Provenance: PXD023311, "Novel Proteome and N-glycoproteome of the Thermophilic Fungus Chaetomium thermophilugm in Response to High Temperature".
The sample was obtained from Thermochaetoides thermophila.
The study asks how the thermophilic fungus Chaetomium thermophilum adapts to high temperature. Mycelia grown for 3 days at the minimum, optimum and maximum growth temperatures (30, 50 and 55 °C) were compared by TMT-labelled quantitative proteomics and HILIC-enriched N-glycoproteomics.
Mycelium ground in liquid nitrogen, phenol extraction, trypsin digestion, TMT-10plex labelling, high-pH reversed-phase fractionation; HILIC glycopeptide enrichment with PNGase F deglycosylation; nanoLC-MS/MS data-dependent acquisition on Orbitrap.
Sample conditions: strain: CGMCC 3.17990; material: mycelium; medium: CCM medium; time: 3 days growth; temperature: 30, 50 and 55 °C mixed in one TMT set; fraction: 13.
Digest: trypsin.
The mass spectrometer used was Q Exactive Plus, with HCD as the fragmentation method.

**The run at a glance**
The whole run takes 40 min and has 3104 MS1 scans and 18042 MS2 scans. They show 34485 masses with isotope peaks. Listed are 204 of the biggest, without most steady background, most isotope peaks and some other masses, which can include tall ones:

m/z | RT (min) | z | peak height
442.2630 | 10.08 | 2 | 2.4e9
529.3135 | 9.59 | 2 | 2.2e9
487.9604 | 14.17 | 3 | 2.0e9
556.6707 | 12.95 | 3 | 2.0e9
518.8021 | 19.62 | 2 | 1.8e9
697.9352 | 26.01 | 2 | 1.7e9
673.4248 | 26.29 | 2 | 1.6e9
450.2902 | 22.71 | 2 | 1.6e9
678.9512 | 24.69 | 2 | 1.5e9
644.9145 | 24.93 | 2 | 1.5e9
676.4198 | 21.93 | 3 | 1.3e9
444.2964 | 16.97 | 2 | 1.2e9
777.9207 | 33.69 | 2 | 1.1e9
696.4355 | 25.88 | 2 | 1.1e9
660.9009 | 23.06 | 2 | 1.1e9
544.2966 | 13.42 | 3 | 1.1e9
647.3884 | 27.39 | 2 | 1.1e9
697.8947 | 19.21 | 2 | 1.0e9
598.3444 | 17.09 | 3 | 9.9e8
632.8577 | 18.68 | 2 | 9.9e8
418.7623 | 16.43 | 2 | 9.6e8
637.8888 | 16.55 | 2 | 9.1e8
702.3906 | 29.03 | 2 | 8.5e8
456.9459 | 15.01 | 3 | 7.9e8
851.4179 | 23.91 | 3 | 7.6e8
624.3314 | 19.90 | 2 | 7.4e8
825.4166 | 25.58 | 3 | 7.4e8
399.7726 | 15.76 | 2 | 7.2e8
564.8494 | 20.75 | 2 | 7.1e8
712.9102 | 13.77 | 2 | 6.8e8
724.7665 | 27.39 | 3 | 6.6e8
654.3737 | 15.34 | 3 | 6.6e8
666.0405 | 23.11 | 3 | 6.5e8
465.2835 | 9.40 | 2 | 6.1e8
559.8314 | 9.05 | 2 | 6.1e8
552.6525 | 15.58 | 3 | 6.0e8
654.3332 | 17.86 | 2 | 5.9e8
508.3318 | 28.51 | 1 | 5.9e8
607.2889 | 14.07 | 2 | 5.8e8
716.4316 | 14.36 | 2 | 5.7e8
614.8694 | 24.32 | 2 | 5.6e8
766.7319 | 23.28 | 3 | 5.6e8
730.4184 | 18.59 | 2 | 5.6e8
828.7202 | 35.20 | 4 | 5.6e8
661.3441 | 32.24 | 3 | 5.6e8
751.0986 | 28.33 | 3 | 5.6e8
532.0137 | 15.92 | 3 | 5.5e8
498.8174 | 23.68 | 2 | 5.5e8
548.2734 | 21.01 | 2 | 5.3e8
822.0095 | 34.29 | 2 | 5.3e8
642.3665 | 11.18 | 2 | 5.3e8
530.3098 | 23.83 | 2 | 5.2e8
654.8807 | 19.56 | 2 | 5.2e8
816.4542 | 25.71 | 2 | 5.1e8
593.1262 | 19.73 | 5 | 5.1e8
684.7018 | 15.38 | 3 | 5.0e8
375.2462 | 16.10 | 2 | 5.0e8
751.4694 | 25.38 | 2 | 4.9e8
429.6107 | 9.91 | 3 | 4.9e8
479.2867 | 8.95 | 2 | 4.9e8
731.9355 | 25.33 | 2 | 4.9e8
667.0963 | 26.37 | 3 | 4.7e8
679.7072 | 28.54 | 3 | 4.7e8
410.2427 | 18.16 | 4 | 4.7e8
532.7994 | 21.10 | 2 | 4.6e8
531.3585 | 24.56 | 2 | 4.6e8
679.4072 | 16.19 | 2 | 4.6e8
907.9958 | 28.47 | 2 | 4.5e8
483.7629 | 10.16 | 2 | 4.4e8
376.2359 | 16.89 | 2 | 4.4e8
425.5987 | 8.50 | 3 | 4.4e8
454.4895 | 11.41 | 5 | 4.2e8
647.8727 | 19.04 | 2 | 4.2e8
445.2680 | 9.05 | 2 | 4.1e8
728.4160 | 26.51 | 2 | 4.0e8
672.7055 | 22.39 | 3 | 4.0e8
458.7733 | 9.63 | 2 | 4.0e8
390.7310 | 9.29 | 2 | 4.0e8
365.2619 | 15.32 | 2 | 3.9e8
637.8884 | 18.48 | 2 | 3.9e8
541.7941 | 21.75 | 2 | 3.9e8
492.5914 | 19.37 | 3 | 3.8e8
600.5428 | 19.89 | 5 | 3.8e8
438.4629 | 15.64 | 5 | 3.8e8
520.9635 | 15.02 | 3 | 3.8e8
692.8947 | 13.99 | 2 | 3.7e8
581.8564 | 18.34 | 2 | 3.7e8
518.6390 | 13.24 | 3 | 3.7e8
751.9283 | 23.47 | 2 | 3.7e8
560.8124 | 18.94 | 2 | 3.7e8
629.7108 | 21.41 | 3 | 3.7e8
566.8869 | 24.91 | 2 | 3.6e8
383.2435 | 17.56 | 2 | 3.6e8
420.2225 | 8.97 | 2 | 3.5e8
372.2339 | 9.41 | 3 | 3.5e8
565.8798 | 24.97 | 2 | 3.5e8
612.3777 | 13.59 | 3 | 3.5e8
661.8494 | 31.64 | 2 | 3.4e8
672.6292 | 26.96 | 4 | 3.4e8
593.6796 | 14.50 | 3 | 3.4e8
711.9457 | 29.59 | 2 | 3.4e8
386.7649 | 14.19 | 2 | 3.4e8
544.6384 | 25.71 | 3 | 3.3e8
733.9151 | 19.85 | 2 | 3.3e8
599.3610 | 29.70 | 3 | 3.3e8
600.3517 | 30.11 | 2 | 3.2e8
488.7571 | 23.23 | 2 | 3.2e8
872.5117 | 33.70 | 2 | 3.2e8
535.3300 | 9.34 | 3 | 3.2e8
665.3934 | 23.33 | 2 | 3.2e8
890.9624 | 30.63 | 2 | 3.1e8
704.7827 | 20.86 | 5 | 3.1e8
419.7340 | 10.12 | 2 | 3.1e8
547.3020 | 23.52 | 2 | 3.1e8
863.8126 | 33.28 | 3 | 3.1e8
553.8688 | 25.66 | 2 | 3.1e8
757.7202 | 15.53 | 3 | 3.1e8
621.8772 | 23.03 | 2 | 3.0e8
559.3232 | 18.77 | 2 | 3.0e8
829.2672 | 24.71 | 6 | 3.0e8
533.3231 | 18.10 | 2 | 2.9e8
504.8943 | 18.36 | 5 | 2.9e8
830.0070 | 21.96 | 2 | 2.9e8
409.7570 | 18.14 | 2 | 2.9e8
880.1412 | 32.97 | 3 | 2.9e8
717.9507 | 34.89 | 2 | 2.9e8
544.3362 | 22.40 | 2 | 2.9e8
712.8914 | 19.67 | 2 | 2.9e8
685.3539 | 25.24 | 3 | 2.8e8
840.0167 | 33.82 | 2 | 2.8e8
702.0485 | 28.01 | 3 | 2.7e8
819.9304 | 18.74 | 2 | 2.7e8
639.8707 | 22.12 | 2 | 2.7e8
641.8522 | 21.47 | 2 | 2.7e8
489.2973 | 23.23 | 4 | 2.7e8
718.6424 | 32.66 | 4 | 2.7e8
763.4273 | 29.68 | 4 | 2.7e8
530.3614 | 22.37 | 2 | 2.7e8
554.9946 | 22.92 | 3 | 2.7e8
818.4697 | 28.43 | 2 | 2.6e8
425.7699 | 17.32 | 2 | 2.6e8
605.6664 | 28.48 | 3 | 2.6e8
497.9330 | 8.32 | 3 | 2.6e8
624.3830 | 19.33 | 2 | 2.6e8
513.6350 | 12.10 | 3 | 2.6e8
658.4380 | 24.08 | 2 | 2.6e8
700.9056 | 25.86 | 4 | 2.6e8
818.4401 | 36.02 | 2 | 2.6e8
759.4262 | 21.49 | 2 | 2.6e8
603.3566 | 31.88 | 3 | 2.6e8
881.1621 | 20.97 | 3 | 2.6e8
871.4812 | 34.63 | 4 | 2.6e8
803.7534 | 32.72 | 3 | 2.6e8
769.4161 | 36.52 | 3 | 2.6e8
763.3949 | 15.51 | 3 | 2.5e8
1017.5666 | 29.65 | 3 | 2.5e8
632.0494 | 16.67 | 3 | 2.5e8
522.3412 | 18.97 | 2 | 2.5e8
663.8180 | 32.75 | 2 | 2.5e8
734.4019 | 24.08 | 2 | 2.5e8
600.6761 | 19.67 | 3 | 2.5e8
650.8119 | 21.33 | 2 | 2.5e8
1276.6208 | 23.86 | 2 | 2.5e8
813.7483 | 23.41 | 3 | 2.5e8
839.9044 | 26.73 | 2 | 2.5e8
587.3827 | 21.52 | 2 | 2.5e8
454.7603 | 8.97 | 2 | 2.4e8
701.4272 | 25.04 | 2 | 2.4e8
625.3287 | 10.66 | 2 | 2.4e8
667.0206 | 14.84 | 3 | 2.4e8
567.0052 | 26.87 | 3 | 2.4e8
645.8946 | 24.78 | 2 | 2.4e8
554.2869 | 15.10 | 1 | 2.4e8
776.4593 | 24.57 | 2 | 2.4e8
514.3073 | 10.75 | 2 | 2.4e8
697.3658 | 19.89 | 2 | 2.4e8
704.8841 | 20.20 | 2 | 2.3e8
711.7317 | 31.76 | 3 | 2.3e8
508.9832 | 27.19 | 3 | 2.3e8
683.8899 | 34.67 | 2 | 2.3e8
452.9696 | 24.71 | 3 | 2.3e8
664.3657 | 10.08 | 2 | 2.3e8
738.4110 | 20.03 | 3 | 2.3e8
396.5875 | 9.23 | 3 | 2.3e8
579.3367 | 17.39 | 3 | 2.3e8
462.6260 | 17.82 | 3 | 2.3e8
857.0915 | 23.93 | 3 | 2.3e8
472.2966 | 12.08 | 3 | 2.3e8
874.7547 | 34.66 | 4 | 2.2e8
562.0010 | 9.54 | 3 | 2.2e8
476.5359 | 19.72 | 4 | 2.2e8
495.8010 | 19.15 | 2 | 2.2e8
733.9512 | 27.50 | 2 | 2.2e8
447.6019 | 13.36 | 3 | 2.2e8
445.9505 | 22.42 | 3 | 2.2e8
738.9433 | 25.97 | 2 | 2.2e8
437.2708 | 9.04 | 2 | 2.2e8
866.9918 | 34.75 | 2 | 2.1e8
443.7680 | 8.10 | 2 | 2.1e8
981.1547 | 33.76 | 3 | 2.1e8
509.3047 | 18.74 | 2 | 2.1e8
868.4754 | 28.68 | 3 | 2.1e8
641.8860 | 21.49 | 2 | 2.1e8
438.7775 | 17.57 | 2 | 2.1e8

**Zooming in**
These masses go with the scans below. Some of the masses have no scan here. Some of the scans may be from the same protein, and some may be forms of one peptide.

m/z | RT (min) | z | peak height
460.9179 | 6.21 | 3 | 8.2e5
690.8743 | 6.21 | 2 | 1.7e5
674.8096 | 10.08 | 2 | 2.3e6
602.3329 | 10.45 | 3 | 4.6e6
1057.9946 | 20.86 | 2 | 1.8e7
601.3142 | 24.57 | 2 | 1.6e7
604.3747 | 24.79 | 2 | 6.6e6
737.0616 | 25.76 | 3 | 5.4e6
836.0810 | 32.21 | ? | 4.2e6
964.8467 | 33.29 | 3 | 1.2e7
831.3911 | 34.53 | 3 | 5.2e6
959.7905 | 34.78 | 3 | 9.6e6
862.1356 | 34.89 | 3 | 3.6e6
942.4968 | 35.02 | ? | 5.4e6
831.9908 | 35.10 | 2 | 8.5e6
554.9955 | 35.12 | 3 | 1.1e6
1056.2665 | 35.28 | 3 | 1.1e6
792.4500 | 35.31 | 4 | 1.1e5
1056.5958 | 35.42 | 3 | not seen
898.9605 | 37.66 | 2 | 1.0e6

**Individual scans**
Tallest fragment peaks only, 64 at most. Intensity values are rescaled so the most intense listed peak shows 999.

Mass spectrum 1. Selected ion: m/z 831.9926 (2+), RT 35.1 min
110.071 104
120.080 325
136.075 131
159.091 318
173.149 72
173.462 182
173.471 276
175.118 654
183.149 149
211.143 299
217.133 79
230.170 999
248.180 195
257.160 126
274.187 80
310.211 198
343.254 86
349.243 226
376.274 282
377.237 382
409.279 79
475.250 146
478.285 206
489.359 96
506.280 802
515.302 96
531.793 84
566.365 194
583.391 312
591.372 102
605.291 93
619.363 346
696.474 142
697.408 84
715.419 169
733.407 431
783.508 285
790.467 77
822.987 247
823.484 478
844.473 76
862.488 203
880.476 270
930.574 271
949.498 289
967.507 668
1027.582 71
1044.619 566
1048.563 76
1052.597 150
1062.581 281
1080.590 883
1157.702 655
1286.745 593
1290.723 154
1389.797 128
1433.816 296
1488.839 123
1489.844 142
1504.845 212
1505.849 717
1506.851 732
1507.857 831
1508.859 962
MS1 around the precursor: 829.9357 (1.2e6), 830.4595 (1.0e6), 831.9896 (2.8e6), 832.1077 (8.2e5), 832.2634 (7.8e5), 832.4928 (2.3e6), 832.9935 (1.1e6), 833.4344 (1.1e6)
Suggested sequence: [TMT6plex]-FELNFSLPLVVR, confident
From: Putative mitochondrial outer membrane beta-barrel protein (CTHT_0046540, G0S9N6, Chaetomium thermophilum)
Annotation: 175.118 is y1, 274.187 is y2, 583.391 is y5, 696.474 is y6, 783.508 is y7, 930.574 is y8, 1044.619 is y9, 1157.702 is y10, 1286.745 is y11, 377.237 is b1, 506.280 is b2, 619.363 is b3, 733.407 is b4, 880.476 is b5, 967.507 is b6, 1080.590 is b7, 1290.723 is b9, 1389.797 is b10, 257.160 is y2-NH3, 566.365 is y5-NH3, 1027.582 is y9-NH3, 949.498 is b6-H2O, 1062.581 is b7-H2O, 349.243 is a1, 478.285 is a2, 591.372 is a3, 1052.597 is a7, 822.987 is prec-H2O++, 823.484 is prec-NH3++, 183.149 is LP-CO internal, 211.143 is LP internal, 310.211 is PLV internal, 409.279 is PLVV internal, 120.080 is imm F, 230.170 is tag ion

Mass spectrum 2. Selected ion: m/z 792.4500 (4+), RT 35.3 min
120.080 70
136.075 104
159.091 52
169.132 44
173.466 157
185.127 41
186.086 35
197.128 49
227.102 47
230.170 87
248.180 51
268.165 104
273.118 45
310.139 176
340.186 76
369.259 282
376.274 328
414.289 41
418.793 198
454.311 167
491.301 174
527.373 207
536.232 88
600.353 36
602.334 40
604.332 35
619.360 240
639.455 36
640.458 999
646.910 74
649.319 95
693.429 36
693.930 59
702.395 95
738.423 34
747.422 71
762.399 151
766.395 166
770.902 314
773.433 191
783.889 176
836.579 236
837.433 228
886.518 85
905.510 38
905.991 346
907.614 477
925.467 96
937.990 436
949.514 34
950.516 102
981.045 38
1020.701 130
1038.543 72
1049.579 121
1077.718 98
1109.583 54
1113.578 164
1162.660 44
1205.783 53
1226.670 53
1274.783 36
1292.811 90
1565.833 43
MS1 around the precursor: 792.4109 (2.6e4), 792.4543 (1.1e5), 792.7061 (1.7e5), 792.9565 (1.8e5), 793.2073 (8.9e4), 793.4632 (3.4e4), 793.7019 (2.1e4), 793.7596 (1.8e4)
Suggested sequence: [TMT6plex]-IALLPVALGQSPPDPELIYLAM[Oxidation]QDK[TMT6plex], confident
From: Homoserine kinase (CTHT_0062710, G0SE72, Chaetomium thermophilum)
Annotation: 376.274 is y1, 491.301 is y2, 619.360 is y3, 766.395 is y4, 837.433 is y5, 950.516 is y6, 1113.578 is y7, 1226.670 is y8, 1565.833 is y11, 937.990 is y14++, 414.289 is b2, 527.373 is b3, 640.458 is b4, 836.579 is b6, 907.614 is b7, 1020.701 is b8, 1077.718 is b9, 1205.783 is b10, 1292.811 is b11, 602.334 is y3-NH3, 702.395 is y4-CH4SO, 773.433 is y5-CH4SO, 886.518 is y6-CH4SO, 1049.579 is y7-CH4SO, 1162.660 is y8-CH4SO, 905.991 is y14-CH4SO++, 169.132 is PV-CO internal, 185.127 is AL internal, 186.086 is GQ internal, 197.128 is PV internal, 227.102 is PE internal, 268.165 is PVA internal, 273.118 is GQS internal, 310.139 is PPD internal, 340.186 is PEL internal, 536.232 is PPDPE internal, 649.319 is PPDPEL internal, 136.075 is imm Y, 230.170 is tag ion

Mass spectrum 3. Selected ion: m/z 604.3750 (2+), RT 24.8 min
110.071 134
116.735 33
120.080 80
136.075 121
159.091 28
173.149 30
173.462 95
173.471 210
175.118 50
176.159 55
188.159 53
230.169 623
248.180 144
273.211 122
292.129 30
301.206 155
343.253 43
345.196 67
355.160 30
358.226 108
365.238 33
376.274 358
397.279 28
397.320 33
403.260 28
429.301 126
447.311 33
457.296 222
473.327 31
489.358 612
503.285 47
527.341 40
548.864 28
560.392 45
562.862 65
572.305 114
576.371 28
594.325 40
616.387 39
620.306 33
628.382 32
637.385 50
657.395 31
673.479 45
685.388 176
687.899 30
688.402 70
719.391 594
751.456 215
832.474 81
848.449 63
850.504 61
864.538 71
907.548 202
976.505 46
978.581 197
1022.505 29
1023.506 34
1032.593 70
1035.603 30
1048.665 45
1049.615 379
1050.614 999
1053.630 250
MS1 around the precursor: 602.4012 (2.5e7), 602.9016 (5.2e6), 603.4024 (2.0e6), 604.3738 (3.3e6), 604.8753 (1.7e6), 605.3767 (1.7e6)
Suggested sequence: [TMT6plex]-AGVFDLK[TMT6plex], probable
From: Delta-aminolevulinic acid dehydratase (CTHT_0051940, G0SDI8, Chaetomium thermophilum)
Annotation: 376.274 is y1, 489.358 is y2, 751.456 is y4, 907.548 is y6, 301.206 is b1, 358.226 is b2, 457.296 is b3, 719.391 is b5, 832.474 is b6, 273.211 is a1, 429.301 is a3, 120.080 is imm F, 230.169 is tag ion

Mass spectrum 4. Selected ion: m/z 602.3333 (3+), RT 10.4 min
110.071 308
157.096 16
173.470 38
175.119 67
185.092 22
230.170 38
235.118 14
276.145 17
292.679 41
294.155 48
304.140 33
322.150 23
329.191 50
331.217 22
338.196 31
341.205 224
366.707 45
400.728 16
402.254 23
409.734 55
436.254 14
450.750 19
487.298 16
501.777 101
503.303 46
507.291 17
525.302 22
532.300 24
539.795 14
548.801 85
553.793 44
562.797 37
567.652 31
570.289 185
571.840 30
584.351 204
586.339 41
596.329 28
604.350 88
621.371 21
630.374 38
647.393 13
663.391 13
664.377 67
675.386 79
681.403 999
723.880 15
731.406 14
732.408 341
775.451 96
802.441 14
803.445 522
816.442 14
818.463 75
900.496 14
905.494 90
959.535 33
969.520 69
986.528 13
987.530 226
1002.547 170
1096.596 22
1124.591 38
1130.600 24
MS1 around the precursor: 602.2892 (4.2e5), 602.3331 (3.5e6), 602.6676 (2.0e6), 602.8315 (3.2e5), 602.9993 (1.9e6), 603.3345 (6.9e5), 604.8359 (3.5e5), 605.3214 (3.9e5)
Suggested sequence: [TMT6plex]-TATTAGAPSHPPQLAR, confident
From: RING-type E3 ubiquitin transferase (CTHT_0057820, G0SCN1, Chaetomium thermophilum)
Annotation: 175.119 is y1, 487.298 is y4, 584.351 is y5, 292.679 is y5++, 681.403 is y6, 341.205 is y6++, 818.463 is y7, 409.734 is y7++, 905.494 is y8, 1002.547 is y9, 501.777 is y9++, 1130.600 is y11, 331.217 is b1, 402.254 is b2, 503.303 is b3, 604.350 is b4, 675.386 is b5, 732.408 is b6, 803.445 is b7, 900.496 is b8, 987.530 is b9, 1124.591 is b10, 562.797 is b10++, 723.880 is b13++, 664.377 is y6-NH3, 586.339 is b4-H2O, 969.520 is b9-H2O, 553.793 is b10-H2O++, 647.393 is a5, 775.451 is a7, 959.535 is a9, 1096.596 is a10, 596.329 is prec-H2O+++, 157.096 is PS-CO internal, 185.092 is PS internal, 235.118 is HP internal, 304.140 is PSH-H2O internal, 322.150 is PSH internal, 436.254 is PPQL internal, 507.291 is PPQLA internal, 110.071 is imm H, 230.170 is tag ion

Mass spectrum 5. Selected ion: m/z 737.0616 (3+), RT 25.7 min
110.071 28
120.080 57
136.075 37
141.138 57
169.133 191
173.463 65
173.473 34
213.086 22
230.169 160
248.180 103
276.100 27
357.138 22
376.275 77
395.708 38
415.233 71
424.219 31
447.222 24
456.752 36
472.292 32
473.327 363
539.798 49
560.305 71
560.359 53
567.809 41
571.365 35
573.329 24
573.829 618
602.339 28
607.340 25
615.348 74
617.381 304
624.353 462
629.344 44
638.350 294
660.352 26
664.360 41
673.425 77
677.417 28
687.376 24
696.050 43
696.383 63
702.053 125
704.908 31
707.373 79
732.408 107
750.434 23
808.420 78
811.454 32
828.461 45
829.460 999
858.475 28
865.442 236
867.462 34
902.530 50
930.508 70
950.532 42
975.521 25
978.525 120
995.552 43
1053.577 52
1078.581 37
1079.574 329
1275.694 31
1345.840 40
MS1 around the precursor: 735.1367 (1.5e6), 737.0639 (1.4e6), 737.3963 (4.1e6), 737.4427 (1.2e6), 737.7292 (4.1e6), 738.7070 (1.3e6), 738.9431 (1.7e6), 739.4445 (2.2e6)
Suggested sequence: unknown

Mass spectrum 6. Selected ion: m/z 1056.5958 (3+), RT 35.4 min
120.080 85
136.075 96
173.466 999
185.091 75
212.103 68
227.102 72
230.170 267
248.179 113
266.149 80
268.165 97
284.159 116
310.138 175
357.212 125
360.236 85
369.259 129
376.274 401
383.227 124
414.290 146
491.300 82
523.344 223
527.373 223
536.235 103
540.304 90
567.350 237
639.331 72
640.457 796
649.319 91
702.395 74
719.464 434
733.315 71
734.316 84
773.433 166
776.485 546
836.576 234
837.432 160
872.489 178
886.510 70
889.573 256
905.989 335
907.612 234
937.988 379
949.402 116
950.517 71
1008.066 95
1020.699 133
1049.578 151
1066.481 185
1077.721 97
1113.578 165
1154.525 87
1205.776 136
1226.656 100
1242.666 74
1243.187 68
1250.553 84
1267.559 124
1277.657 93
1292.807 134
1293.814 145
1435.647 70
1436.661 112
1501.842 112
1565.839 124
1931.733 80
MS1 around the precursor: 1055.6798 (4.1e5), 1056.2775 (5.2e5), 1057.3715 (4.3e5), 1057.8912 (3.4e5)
Suggested sequence: [TMT6plex]-IALLPVALGQSPPDPELIYLAM[Oxidation]QDK[TMT6plex] picked at isotope +1, confident
From: Homoserine kinase (CTHT_0062710, G0SE72, Chaetomium thermophilum)
Annotation: 376.274 is y1, 491.300 is y2, 837.432 is y5, 950.517 is y6, 1113.578 is y7, 1226.656 is y8, 1565.839 is y11, 937.988 is y14++, 414.290 is b2, 527.373 is b3, 640.457 is b4, 836.576 is b6, 907.612 is b7, 1020.699 is b8, 1077.721 is b9, 1205.776 is b10, 1292.807 is b11, 702.395 is y4-CH4SO, 773.433 is y5-CH4SO, 886.510 is y6-CH4SO, 1049.578 is y7-CH4SO, 1501.842 is y11-CH4SO, 905.989 is y14-CH4SO++, 268.165 is PVA internal, 310.138 is PPD internal, 536.235 is PPDPE internal, 649.319 is PPDPEL internal, 136.075 is imm Y, 230.170 is tag ion, 1293.814 is b11 13C

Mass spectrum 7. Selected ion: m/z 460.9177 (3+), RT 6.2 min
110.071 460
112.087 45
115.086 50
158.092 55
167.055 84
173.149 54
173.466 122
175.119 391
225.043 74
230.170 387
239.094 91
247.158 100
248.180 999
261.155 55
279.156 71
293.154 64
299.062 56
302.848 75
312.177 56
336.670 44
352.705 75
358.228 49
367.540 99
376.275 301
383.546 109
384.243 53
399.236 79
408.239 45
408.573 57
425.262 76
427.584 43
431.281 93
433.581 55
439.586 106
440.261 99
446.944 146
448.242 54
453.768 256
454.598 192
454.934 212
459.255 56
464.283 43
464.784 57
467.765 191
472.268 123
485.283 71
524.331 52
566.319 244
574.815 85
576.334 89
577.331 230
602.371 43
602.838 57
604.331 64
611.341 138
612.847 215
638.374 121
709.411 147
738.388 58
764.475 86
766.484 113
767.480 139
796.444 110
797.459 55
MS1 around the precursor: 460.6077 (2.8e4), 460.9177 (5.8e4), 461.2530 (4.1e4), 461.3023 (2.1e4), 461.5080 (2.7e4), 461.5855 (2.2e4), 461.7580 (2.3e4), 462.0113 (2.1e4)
Suggested sequence: [TMT6plex]-AM[Oxidation]HSANVLHR, confident
From: Mitogen-activated protein kinase (CTHT_0048470, G0SB08, Chaetomium thermophilum)
Annotation: 175.119 is y1, 312.177 is y2, 425.262 is y3, 524.331 is y4, 638.374 is y5, 709.411 is y6, 796.444 is y7, 448.242 is b2, 293.154 is b3++, 336.670 is b4++, 158.092 is y1-NH3, 408.239 is y3-NH3, 384.243 is b2-CH4SO, 439.586 is prec-CH4SO+++, 110.071 is imm H, 112.087 is imm R-NH3, 230.170 is tag ion

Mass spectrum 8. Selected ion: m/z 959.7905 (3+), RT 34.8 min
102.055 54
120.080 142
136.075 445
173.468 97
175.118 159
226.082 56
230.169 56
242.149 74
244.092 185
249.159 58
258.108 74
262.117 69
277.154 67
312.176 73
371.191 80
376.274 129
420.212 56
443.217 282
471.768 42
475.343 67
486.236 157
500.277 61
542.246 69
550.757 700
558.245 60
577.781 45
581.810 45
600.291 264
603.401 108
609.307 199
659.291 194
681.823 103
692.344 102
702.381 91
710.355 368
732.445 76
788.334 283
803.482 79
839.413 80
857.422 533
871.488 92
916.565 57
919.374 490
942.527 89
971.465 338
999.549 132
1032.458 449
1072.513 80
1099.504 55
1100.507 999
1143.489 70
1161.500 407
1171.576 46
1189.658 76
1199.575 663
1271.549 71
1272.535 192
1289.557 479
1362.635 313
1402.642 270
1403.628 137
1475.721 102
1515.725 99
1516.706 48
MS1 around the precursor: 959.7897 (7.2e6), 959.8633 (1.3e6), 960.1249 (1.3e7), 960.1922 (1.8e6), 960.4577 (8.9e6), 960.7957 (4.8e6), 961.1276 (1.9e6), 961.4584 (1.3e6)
Suggested sequence: [TMT6plex]-SYETFNEVYLIQELMETDMHR, confident
From: Mitogen-activated protein kinase (CTHT_0048470, G0SB08, Chaetomium thermophilum)
Annotation: 175.118 is y1, 312.176 is y2, 443.217 is y3, 558.245 is y4, 659.291 is y5, 788.334 is y6, 919.374 is y7, 1032.458 is y8, 1161.500 is y9, 1289.557 is y10, 1402.642 is y11, 1515.725 is y12, 609.307 is b3, 710.355 is b4, 857.422 is b5, 971.465 is b6, 1100.507 is b7, 1199.575 is b8, 1362.635 is b9, 1475.721 is b10, 1143.489 is y9-H2O, 1271.549 is y10-H2O, 1272.535 is y10-NH3, 692.344 is b4-H2O, 839.413 is b5-H2O, 1072.513 is a7, 1171.576 is a8, 226.082 is NE-H2O internal, 242.149 is IQ internal, 244.092 is NE internal, 249.159 is YL-CO internal, 258.108 is QE internal, 262.117 is FN internal, 277.154 is YL internal, 371.191 is IQE internal, 102.055 is imm E, 120.080 is imm F, 136.075 is imm Y, 230.169 is tag ion

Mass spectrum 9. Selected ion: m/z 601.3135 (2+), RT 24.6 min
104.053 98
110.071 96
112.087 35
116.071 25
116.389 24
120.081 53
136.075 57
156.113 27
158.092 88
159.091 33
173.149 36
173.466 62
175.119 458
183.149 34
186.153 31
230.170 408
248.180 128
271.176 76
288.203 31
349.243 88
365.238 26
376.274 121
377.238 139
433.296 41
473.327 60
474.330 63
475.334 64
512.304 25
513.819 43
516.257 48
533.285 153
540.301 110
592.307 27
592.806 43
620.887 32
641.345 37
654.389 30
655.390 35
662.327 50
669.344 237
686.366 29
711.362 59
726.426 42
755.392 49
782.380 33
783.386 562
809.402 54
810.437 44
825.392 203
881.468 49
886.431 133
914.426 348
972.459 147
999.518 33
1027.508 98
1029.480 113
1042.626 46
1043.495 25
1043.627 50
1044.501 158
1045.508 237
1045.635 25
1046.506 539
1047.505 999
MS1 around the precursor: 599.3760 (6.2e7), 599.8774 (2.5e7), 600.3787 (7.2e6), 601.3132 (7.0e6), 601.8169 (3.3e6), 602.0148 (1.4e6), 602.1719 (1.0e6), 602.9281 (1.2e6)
Suggested sequence: [TMT6plex]-FYENMLR, confident
From: nitric oxide dioxygenase (CTHT_0019520, G0S336, Chaetomium thermophilum)
Annotation: 175.119 is y1, 288.203 is y2, 533.285 is y4, 662.327 is y5, 825.392 is y6, 377.238 is b1, 540.301 is b2, 669.344 is b3, 783.386 is b4, 914.426 is b5, 1027.508 is b6, 158.092 is y1-NH3, 271.176 is y2-NH3, 516.257 is y4-NH3, 349.243 is a1, 512.304 is a2, 641.345 is a3, 755.392 is a4, 886.431 is a5, 999.518 is a6, 592.307 is prec-H2O++, 592.806 is prec-NH3++, 104.053 is imm M, 112.087 is imm R-NH3, 120.081 is imm F, 136.075 is imm Y, 230.170 is tag ion

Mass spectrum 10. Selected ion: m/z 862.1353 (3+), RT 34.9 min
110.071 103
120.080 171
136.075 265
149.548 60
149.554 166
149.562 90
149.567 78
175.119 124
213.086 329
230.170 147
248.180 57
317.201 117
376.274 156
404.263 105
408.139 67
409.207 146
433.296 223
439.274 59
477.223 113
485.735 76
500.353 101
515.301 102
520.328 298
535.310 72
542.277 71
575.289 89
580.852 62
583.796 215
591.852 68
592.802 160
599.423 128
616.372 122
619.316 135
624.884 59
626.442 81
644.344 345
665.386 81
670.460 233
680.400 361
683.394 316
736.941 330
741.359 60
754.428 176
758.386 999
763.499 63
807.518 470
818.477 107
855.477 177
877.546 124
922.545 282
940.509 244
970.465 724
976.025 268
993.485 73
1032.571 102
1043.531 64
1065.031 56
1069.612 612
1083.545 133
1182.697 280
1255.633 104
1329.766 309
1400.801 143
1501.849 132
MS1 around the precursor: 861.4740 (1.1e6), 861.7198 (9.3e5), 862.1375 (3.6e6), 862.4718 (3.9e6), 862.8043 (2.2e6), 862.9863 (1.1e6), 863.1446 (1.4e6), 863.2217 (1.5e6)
Suggested sequence: [TMT6plex]-SPTENPDITAFLFDHAVLLVR, confident
From: RHO1 GDP-GTP exchange protein 1-like protein (CTHT_0008080, G0RZY6, Chaetomium thermophilum)
Annotation: 175.119 is y1, 500.353 is y4, 599.423 is y5, 670.460 is y6, 807.518 is y7, 404.263 is y7++, 922.545 is y8, 1069.612 is y9, 535.310 is y9++, 1182.697 is y10, 591.852 is y10++, 1329.766 is y11, 665.386 is y11++, 1400.801 is y12, 1501.849 is y13, 317.201 is b1, 515.301 is b3, 644.344 is b4, 758.386 is b5, 970.465 is b7, 1083.545 is b8, 1255.633 is b10, 993.485 is b16++, 741.359 is b5-NH3, 213.086 is PD internal, 110.071 is imm H, 120.080 is imm F, 230.170 is tag ion

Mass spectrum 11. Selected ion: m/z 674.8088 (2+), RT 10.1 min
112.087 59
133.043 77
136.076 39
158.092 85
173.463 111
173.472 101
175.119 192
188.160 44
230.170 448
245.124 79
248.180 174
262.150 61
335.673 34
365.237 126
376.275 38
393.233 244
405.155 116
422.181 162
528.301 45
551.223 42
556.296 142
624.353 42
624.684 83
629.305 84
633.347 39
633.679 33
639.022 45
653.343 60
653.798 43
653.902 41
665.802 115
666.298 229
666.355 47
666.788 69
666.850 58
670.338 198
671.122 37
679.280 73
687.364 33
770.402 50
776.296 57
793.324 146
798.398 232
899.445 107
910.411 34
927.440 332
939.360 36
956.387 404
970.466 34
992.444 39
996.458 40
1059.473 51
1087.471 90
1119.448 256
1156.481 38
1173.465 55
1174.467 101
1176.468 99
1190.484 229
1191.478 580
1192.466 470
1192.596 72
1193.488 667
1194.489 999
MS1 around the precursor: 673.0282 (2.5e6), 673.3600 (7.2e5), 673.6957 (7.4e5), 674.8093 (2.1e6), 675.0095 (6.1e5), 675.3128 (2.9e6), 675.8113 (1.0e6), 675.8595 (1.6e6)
Suggested sequence: [TMT6plex]-YYNQEC[Carbamidomethyl]SR, confident
From: RING-type E3 ubiquitin transferase (CTHT_0057820, G0SCN1, Chaetomium thermophilum)
Annotation: 175.119 is y1, 262.150 is y2, 422.181 is y3, 551.223 is y4, 679.280 is y5, 793.324 is y6, 956.387 is y7, 393.233 is b1, 556.296 is b2, 670.338 is b3, 798.398 is b4, 927.440 is b5, 1087.471 is b6, 158.092 is y1-NH3, 245.124 is y2-NH3, 405.155 is y3-NH3, 776.296 is y6-NH3, 939.360 is y7-NH3, 910.411 is b5-NH3, 1156.481 is b7-H2O, 365.237 is a1, 528.301 is a2, 770.402 is a4, 899.445 is a5, 1059.473 is a6, 665.802 is prec-H2O++, 666.298 is prec-NH3++, 112.087 is imm R-NH3, 133.043 is imm C(cam), 136.076 is imm Y, 230.170 is tag ion

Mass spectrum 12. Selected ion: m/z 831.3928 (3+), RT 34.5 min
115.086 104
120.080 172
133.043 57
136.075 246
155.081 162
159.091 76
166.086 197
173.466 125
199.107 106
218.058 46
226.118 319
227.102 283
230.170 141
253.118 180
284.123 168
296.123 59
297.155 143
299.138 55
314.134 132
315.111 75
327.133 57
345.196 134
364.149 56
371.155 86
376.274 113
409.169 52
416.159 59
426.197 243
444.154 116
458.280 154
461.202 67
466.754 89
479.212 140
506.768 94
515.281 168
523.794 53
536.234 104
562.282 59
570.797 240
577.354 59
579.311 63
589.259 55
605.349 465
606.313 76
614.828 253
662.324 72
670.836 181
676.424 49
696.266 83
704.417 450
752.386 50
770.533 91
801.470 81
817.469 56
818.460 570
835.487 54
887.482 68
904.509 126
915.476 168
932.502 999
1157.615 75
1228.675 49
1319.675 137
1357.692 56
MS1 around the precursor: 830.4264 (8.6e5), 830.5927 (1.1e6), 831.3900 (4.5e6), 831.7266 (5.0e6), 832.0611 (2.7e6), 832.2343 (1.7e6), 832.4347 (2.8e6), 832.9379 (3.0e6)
Suggested sequence: [TMT6plex]-DLFVNNPQAEYYIC[Carbamidomethyl]GPESF, confident
From: nitric oxide dioxygenase (CTHT_0019520, G0S336, Chaetomium thermophilum)
Annotation: 166.086 is y1, 253.118 is y2, 479.212 is y4, 536.234 is y5, 696.266 is y6, 345.196 is b1, 458.280 is b2, 605.349 is b3, 704.417 is b4, 818.460 is b5, 932.502 is b6, 1157.615 is b8, 1357.692 is b10, 364.149 is y3-H2O, 461.202 is y4-H2O, 915.476 is b6-NH3, 577.354 is a3, 676.424 is a4, 904.509 is a6, 155.081 is GP internal, 199.107 is PE-CO internal, 218.058 is C[Carbamidomethyl]G internal, 226.118 is PQ internal, 227.102 is PE internal, 284.123 is GPE internal, 296.123 is PES-H2O internal, 297.155 is PQA internal, 299.138 is YY-CO internal, 314.134 is PES internal, 315.111 is C[Carbamidomethyl]GP internal, 327.133 is YY internal, 371.155 is GPES internal, 426.197 is PQAE internal, 444.154 is C[Carbamidomethyl]GPE internal, 589.259 is PQAEY internal, 120.080 is imm F, 133.043 is imm C(cam), 136.075 is imm Y, 230.170 is tag ion

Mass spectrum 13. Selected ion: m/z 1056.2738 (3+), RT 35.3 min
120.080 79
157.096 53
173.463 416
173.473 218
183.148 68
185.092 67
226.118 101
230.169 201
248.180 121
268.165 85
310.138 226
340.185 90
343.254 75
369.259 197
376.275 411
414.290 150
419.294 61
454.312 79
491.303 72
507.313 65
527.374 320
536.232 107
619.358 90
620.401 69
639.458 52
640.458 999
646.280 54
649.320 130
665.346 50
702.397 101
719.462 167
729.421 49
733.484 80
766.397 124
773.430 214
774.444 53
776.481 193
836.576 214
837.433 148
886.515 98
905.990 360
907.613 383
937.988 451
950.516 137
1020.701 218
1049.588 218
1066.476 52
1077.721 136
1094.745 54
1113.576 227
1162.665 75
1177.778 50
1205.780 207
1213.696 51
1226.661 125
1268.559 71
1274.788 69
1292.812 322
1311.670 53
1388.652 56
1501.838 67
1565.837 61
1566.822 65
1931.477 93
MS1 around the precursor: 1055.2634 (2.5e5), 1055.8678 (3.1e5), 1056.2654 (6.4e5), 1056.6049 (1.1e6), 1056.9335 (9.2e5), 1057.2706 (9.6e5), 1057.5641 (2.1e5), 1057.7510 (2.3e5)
Same neutral mass as scan 2, in a different charge state and at about the same time. The peaks in common include that scan's y3, y4, y5, y6, y7, y8, y11 and y14++.
Suggested sequence: [TMT6plex]-IALLPVALGQSPPDPELIYLAM[Oxidation]QDK[TMT6plex], probable
From: Homoserine kinase (CTHT_0062710, G0SE72, Chaetomium thermophilum)
Annotation: 376.275 is y1, 491.303 is y2, 619.358 is y3, 766.397 is y4, 837.433 is y5, 950.516 is y6, 1113.576 is y7, 1226.661 is y8, 1565.837 is y11, 937.988 is y14++, 343.254 is b1, 414.290 is b2, 527.374 is b3, 640.458 is b4, 836.576 is b6, 907.613 is b7, 1020.701 is b8, 1077.721 is b9, 1205.780 is b10, 1292.812 is b11, 702.397 is y4-CH4SO, 773.430 is y5-CH4SO, 886.515 is y6-CH4SO, 1162.665 is y8-CH4SO, 1501.838 is y11-CH4SO, 905.990 is y14-CH4SO++, 1274.788 is b11-H2O, 1177.778 is a10, 157.096 is SP-CO internal, 185.092 is SP internal, 268.165 is PVA internal, 310.138 is PPD internal, 340.185 is PEL internal, 536.232 is PPDPE internal, 649.320 is PPDPEL internal, 665.346 is PDPELI internal, 729.421 is PELIYL internal, 230.169 is tag ion

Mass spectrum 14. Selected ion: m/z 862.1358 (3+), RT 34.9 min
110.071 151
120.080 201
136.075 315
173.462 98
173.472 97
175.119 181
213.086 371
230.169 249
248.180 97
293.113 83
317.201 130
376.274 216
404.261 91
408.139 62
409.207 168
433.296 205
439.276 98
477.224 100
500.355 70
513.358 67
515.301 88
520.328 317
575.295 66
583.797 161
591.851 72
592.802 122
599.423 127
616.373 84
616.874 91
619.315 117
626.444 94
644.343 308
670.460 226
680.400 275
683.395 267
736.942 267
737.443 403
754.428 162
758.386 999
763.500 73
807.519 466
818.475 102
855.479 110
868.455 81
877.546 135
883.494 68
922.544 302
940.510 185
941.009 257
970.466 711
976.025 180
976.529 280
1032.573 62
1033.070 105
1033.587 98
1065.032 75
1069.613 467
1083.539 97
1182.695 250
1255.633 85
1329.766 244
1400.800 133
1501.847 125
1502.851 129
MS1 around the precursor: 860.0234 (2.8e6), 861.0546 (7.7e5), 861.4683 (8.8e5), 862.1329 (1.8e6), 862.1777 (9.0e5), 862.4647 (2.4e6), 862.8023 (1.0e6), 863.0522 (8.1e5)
Same precursor as scan 10 and at about the same time. Shared peaks include that scan's y7++, y8, y9, y10, y10++, y11, y12 and y13.
Suggested sequence: [TMT6plex]-SPTENPDITAFLFDHAVLLVR, confident
From: RHO1 GDP-GTP exchange protein 1-like protein (CTHT_0008080, G0RZY6, Chaetomium thermophilum)
Annotation: 175.119 is y1, 500.355 is y4, 599.423 is y5, 670.460 is y6, 807.519 is y7, 404.261 is y7++, 922.544 is y8, 1069.613 is y9, 1182.695 is y10, 591.851 is y10++, 1329.766 is y11, 1400.800 is y12, 1501.847 is y13, 317.201 is b1, 515.301 is b3, 644.343 is b4, 758.386 is b5, 970.466 is b7, 1083.539 is b8, 1255.633 is b10, 213.086 is PD internal, 110.071 is imm H, 120.080 is imm F, 230.169 is tag ion, 1502.851 is y13 13C

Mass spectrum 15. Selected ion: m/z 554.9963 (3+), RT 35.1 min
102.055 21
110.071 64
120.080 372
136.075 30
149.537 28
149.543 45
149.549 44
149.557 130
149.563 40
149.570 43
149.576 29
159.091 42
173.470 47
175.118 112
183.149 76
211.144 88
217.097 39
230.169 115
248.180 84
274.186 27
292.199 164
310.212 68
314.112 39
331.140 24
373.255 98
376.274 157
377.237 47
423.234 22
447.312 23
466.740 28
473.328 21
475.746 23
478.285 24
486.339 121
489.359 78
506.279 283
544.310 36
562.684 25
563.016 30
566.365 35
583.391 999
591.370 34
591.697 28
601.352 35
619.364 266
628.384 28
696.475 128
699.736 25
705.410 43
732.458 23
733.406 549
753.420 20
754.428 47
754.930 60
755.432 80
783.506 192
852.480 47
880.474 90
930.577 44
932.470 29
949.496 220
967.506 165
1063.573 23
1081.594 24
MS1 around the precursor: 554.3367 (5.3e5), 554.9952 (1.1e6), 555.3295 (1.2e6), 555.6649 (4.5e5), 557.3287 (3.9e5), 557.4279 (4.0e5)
The same neutral mass as scan 1, in a different charge state and at about the same time. The peaks in common include scan 1's b5, b6, y1, y2, y5, y6, y7 and y8.
Suggested sequence: [TMT6plex]-FELNFSLPLVVR, confident
From: Putative mitochondrial outer membrane beta-barrel protein (CTHT_0046540, G0S9N6, Chaetomium thermophilum)
Annotation: 175.118 is y1, 274.186 is y2, 373.255 is y3, 486.339 is y4, 583.391 is y5, 292.199 is y5++, 696.475 is y6, 783.506 is y7, 930.577 is y8, 377.237 is b1, 506.279 is b2, 619.364 is b3, 733.406 is b4, 880.474 is b5, 967.506 is b6, 566.365 is y5-NH3, 601.352 is b3-H2O, 949.496 is b6-H2O, 1063.573 is b7-NH3, 478.285 is a2, 591.370 is a3, 705.410 is a4, 852.480 is a5, 183.149 is LP-CO internal, 211.144 is LP internal, 310.212 is PLV internal, 102.055 is imm E, 120.080 is imm F, 230.169 is tag ion

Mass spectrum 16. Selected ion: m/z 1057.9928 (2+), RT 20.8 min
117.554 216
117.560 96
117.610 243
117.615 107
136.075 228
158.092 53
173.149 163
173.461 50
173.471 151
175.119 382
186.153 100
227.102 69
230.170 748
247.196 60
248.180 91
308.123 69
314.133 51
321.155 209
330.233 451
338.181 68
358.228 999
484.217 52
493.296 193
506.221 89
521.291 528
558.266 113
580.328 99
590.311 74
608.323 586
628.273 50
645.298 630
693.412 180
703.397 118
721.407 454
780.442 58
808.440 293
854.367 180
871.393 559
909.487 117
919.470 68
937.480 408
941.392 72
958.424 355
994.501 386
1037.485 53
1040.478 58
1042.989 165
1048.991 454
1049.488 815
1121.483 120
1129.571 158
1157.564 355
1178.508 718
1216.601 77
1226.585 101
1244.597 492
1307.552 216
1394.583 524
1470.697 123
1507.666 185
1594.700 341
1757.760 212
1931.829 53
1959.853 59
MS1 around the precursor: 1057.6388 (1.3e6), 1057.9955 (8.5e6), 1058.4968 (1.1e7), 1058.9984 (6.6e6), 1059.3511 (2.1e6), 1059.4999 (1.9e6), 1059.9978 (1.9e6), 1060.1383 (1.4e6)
Suggested sequence: [TMT6plex]-QYSLSEGYSPESGYYR, confident
From: nitric oxide dioxygenase (CTHT_0019520, G0S336, Chaetomium thermophilum)
Annotation: 175.119 is y1, 338.181 is y2, 558.266 is y4, 645.298 is y5, 871.393 is y7, 958.424 is y8, 1121.483 is y9, 1178.508 is y10, 1307.552 is y11, 1394.583 is y12, 1507.666 is y13, 1594.700 is y14, 1757.760 is y15, 358.228 is b1, 521.291 is b2, 608.323 is b3, 721.407 is b4, 808.440 is b5, 937.480 is b6, 994.501 is b7, 1157.564 is b8, 1244.597 is b9, 1470.697 is b11, 158.092 is y1-NH3, 321.155 is y2-NH3, 484.217 is y3-NH3, 628.273 is y5-NH3, 854.367 is y7-NH3, 941.392 is y8-NH3, 590.311 is b3-H2O, 703.397 is b4-H2O, 919.470 is b6-H2O, 1226.585 is b9-H2O, 330.233 is a1, 493.296 is a2, 580.328 is a3, 693.412 is a4, 780.442 is a5, 909.487 is a6, 1129.571 is a8, 1216.601 is a9, 1048.991 is prec-H2O++, 1049.488 is prec-NH3++, 227.102 is PE internal, 308.123 is GYS internal, 314.133 is SPE internal, 136.075 is imm Y, 230.170 is tag ion

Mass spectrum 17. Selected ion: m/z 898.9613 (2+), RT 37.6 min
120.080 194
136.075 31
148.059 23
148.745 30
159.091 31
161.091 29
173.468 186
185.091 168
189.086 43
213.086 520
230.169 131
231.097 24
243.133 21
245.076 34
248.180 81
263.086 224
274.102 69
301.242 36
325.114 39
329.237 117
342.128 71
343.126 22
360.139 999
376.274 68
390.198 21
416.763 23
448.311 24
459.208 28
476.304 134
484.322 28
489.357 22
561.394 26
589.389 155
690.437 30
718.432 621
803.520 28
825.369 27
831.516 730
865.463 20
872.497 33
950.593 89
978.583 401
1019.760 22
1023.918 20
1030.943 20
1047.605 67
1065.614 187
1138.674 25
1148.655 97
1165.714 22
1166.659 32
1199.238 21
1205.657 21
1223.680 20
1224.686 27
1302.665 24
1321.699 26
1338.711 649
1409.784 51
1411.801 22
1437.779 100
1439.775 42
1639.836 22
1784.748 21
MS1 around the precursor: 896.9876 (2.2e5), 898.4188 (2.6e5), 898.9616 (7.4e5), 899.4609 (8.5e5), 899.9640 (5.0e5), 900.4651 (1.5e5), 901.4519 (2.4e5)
Suggested sequence: [TMT6plex]-VFLELFSTGDVPDE, confident
From: nitric oxide dioxygenase (CTHT_0019520, G0S336, Chaetomium thermophilum)
Annotation: 148.059 is y1, 263.086 is y2, 360.139 is y3, 459.208 is y4, 329.237 is b1, 476.304 is b2, 589.389 is b3, 718.432 is b4, 831.516 is b5, 978.583 is b6, 1065.614 is b7, 1166.659 is b8, 1223.680 is b9, 1338.711 is b10, 1437.779 is b11, 245.076 is y2-H2O, 342.128 is y3-H2O, 1047.605 is b7-H2O, 1148.655 is b8-H2O, 301.242 is a1, 448.311 is a2, 561.394 is a3, 690.437 is a4, 803.520 is a5, 950.593 is a6, 1138.674 is a8, 1409.784 is a11, 161.091 is ST-CO internal, 185.091 is PD-CO internal, 189.086 is ST internal, 213.086 is PD internal, 243.133 is LE internal, 274.102 is TGD internal, 390.198 is FLE internal, 120.080 is imm F, 230.169 is tag ion, 1224.686 is b9 13C

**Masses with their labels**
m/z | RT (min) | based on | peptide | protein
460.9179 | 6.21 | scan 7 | [TMT6plex]-AM[Oxidation]HSANVLHR | Mitogen-activated protein kinase (G0SB08)
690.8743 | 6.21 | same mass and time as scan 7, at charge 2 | [TMT6plex]-AM[Oxidation]HSANVLHR | Mitogen-activated protein kinase (G0SB08)
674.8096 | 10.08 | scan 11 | [TMT6plex]-YYNQEC[Carbamidomethyl]SR | RING-type E3 ubiquitin transferase (G0SCN1)
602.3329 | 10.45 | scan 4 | [TMT6plex]-TATTAGAPSHPPQLAR | RING-type E3 ubiquitin transferase (G0SCN1)
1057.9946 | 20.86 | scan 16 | [TMT6plex]-QYSLSEGYSPESGYYR | nitric oxide dioxygenase (G0S336)
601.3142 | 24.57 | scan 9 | [TMT6plex]-FYENMLR | nitric oxide dioxygenase (G0S336)
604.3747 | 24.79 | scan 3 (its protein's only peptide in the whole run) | [TMT6plex]-AGVFDLK[TMT6plex] | Delta-aminolevulinic acid dehydratase (G0SDI8) (rests on one peptide)
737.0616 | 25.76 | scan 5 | no label | -
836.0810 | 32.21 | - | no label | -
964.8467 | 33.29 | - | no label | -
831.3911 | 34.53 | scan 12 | [TMT6plex]-DLFVNNPQAEYYIC[Carbamidomethyl]GPESF | nitric oxide dioxygenase (G0S336)
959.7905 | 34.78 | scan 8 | [TMT6plex]-SYETFNEVYLIQELMETDMHR | Mitogen-activated protein kinase (G0SB08)
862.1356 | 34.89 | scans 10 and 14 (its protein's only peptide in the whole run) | [TMT6plex]-SPTENPDITAFLFDHAVLLVR | RHO1 GDP-GTP exchange protein 1-like protein (G0RZY6) (rests on one peptide)
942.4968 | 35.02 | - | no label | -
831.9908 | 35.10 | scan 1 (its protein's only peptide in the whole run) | [TMT6plex]-FELNFSLPLVVR | Putative mitochondrial outer membrane beta-barrel protein (G0S9N6) (rests on one peptide)
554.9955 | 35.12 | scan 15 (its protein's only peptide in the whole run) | [TMT6plex]-FELNFSLPLVVR | Putative mitochondrial outer membrane beta-barrel protein (G0S9N6) (rests on one peptide)
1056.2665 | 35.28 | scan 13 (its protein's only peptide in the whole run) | [TMT6plex]-IALLPVALGQSPPDPELIYLAM[Oxidation]QDK[TMT6plex] | Homoserine kinase (G0SE72) (rests on one peptide)
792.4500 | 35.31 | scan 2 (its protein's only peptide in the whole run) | [TMT6plex]-IALLPVALGQSPPDPELIYLAM[Oxidation]QDK[TMT6plex] | Homoserine kinase (G0SE72) (rests on one peptide)
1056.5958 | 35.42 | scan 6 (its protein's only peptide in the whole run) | [TMT6plex]-IALLPVALGQSPPDPELIYLAM[Oxidation]QDK[TMT6plex] picked at isotope +1 | Homoserine kinase (G0SE72) (rests on one peptide)
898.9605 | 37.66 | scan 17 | [TMT6plex]-VFLELFSTGDVPDE | nitric oxide dioxygenase (G0S336)

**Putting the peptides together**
- Scans 4 and 11: 2 peptides of RING-type E3 ubiquitin transferase (CTHT_0057820, G0SCN1, Chaetomium thermophilum). These scans cover residues 52-59 and 121-136 of its 585 residues.
- Scans 7 and 8: 2 peptides of Mitogen-activated protein kinase (CTHT_0048470, G0SB08, Chaetomium thermophilum). These scans cover residues 90-110 and 135-144 of its 353 residues.
- Scans 9, 12, 16 and 17: 4 peptides of nitric oxide dioxygenase (CTHT_0019520, G0S336, Chaetomium thermophilum). These scans cover residues 31-37, 209-224, 372-390 and 408-421 of its 421 residues.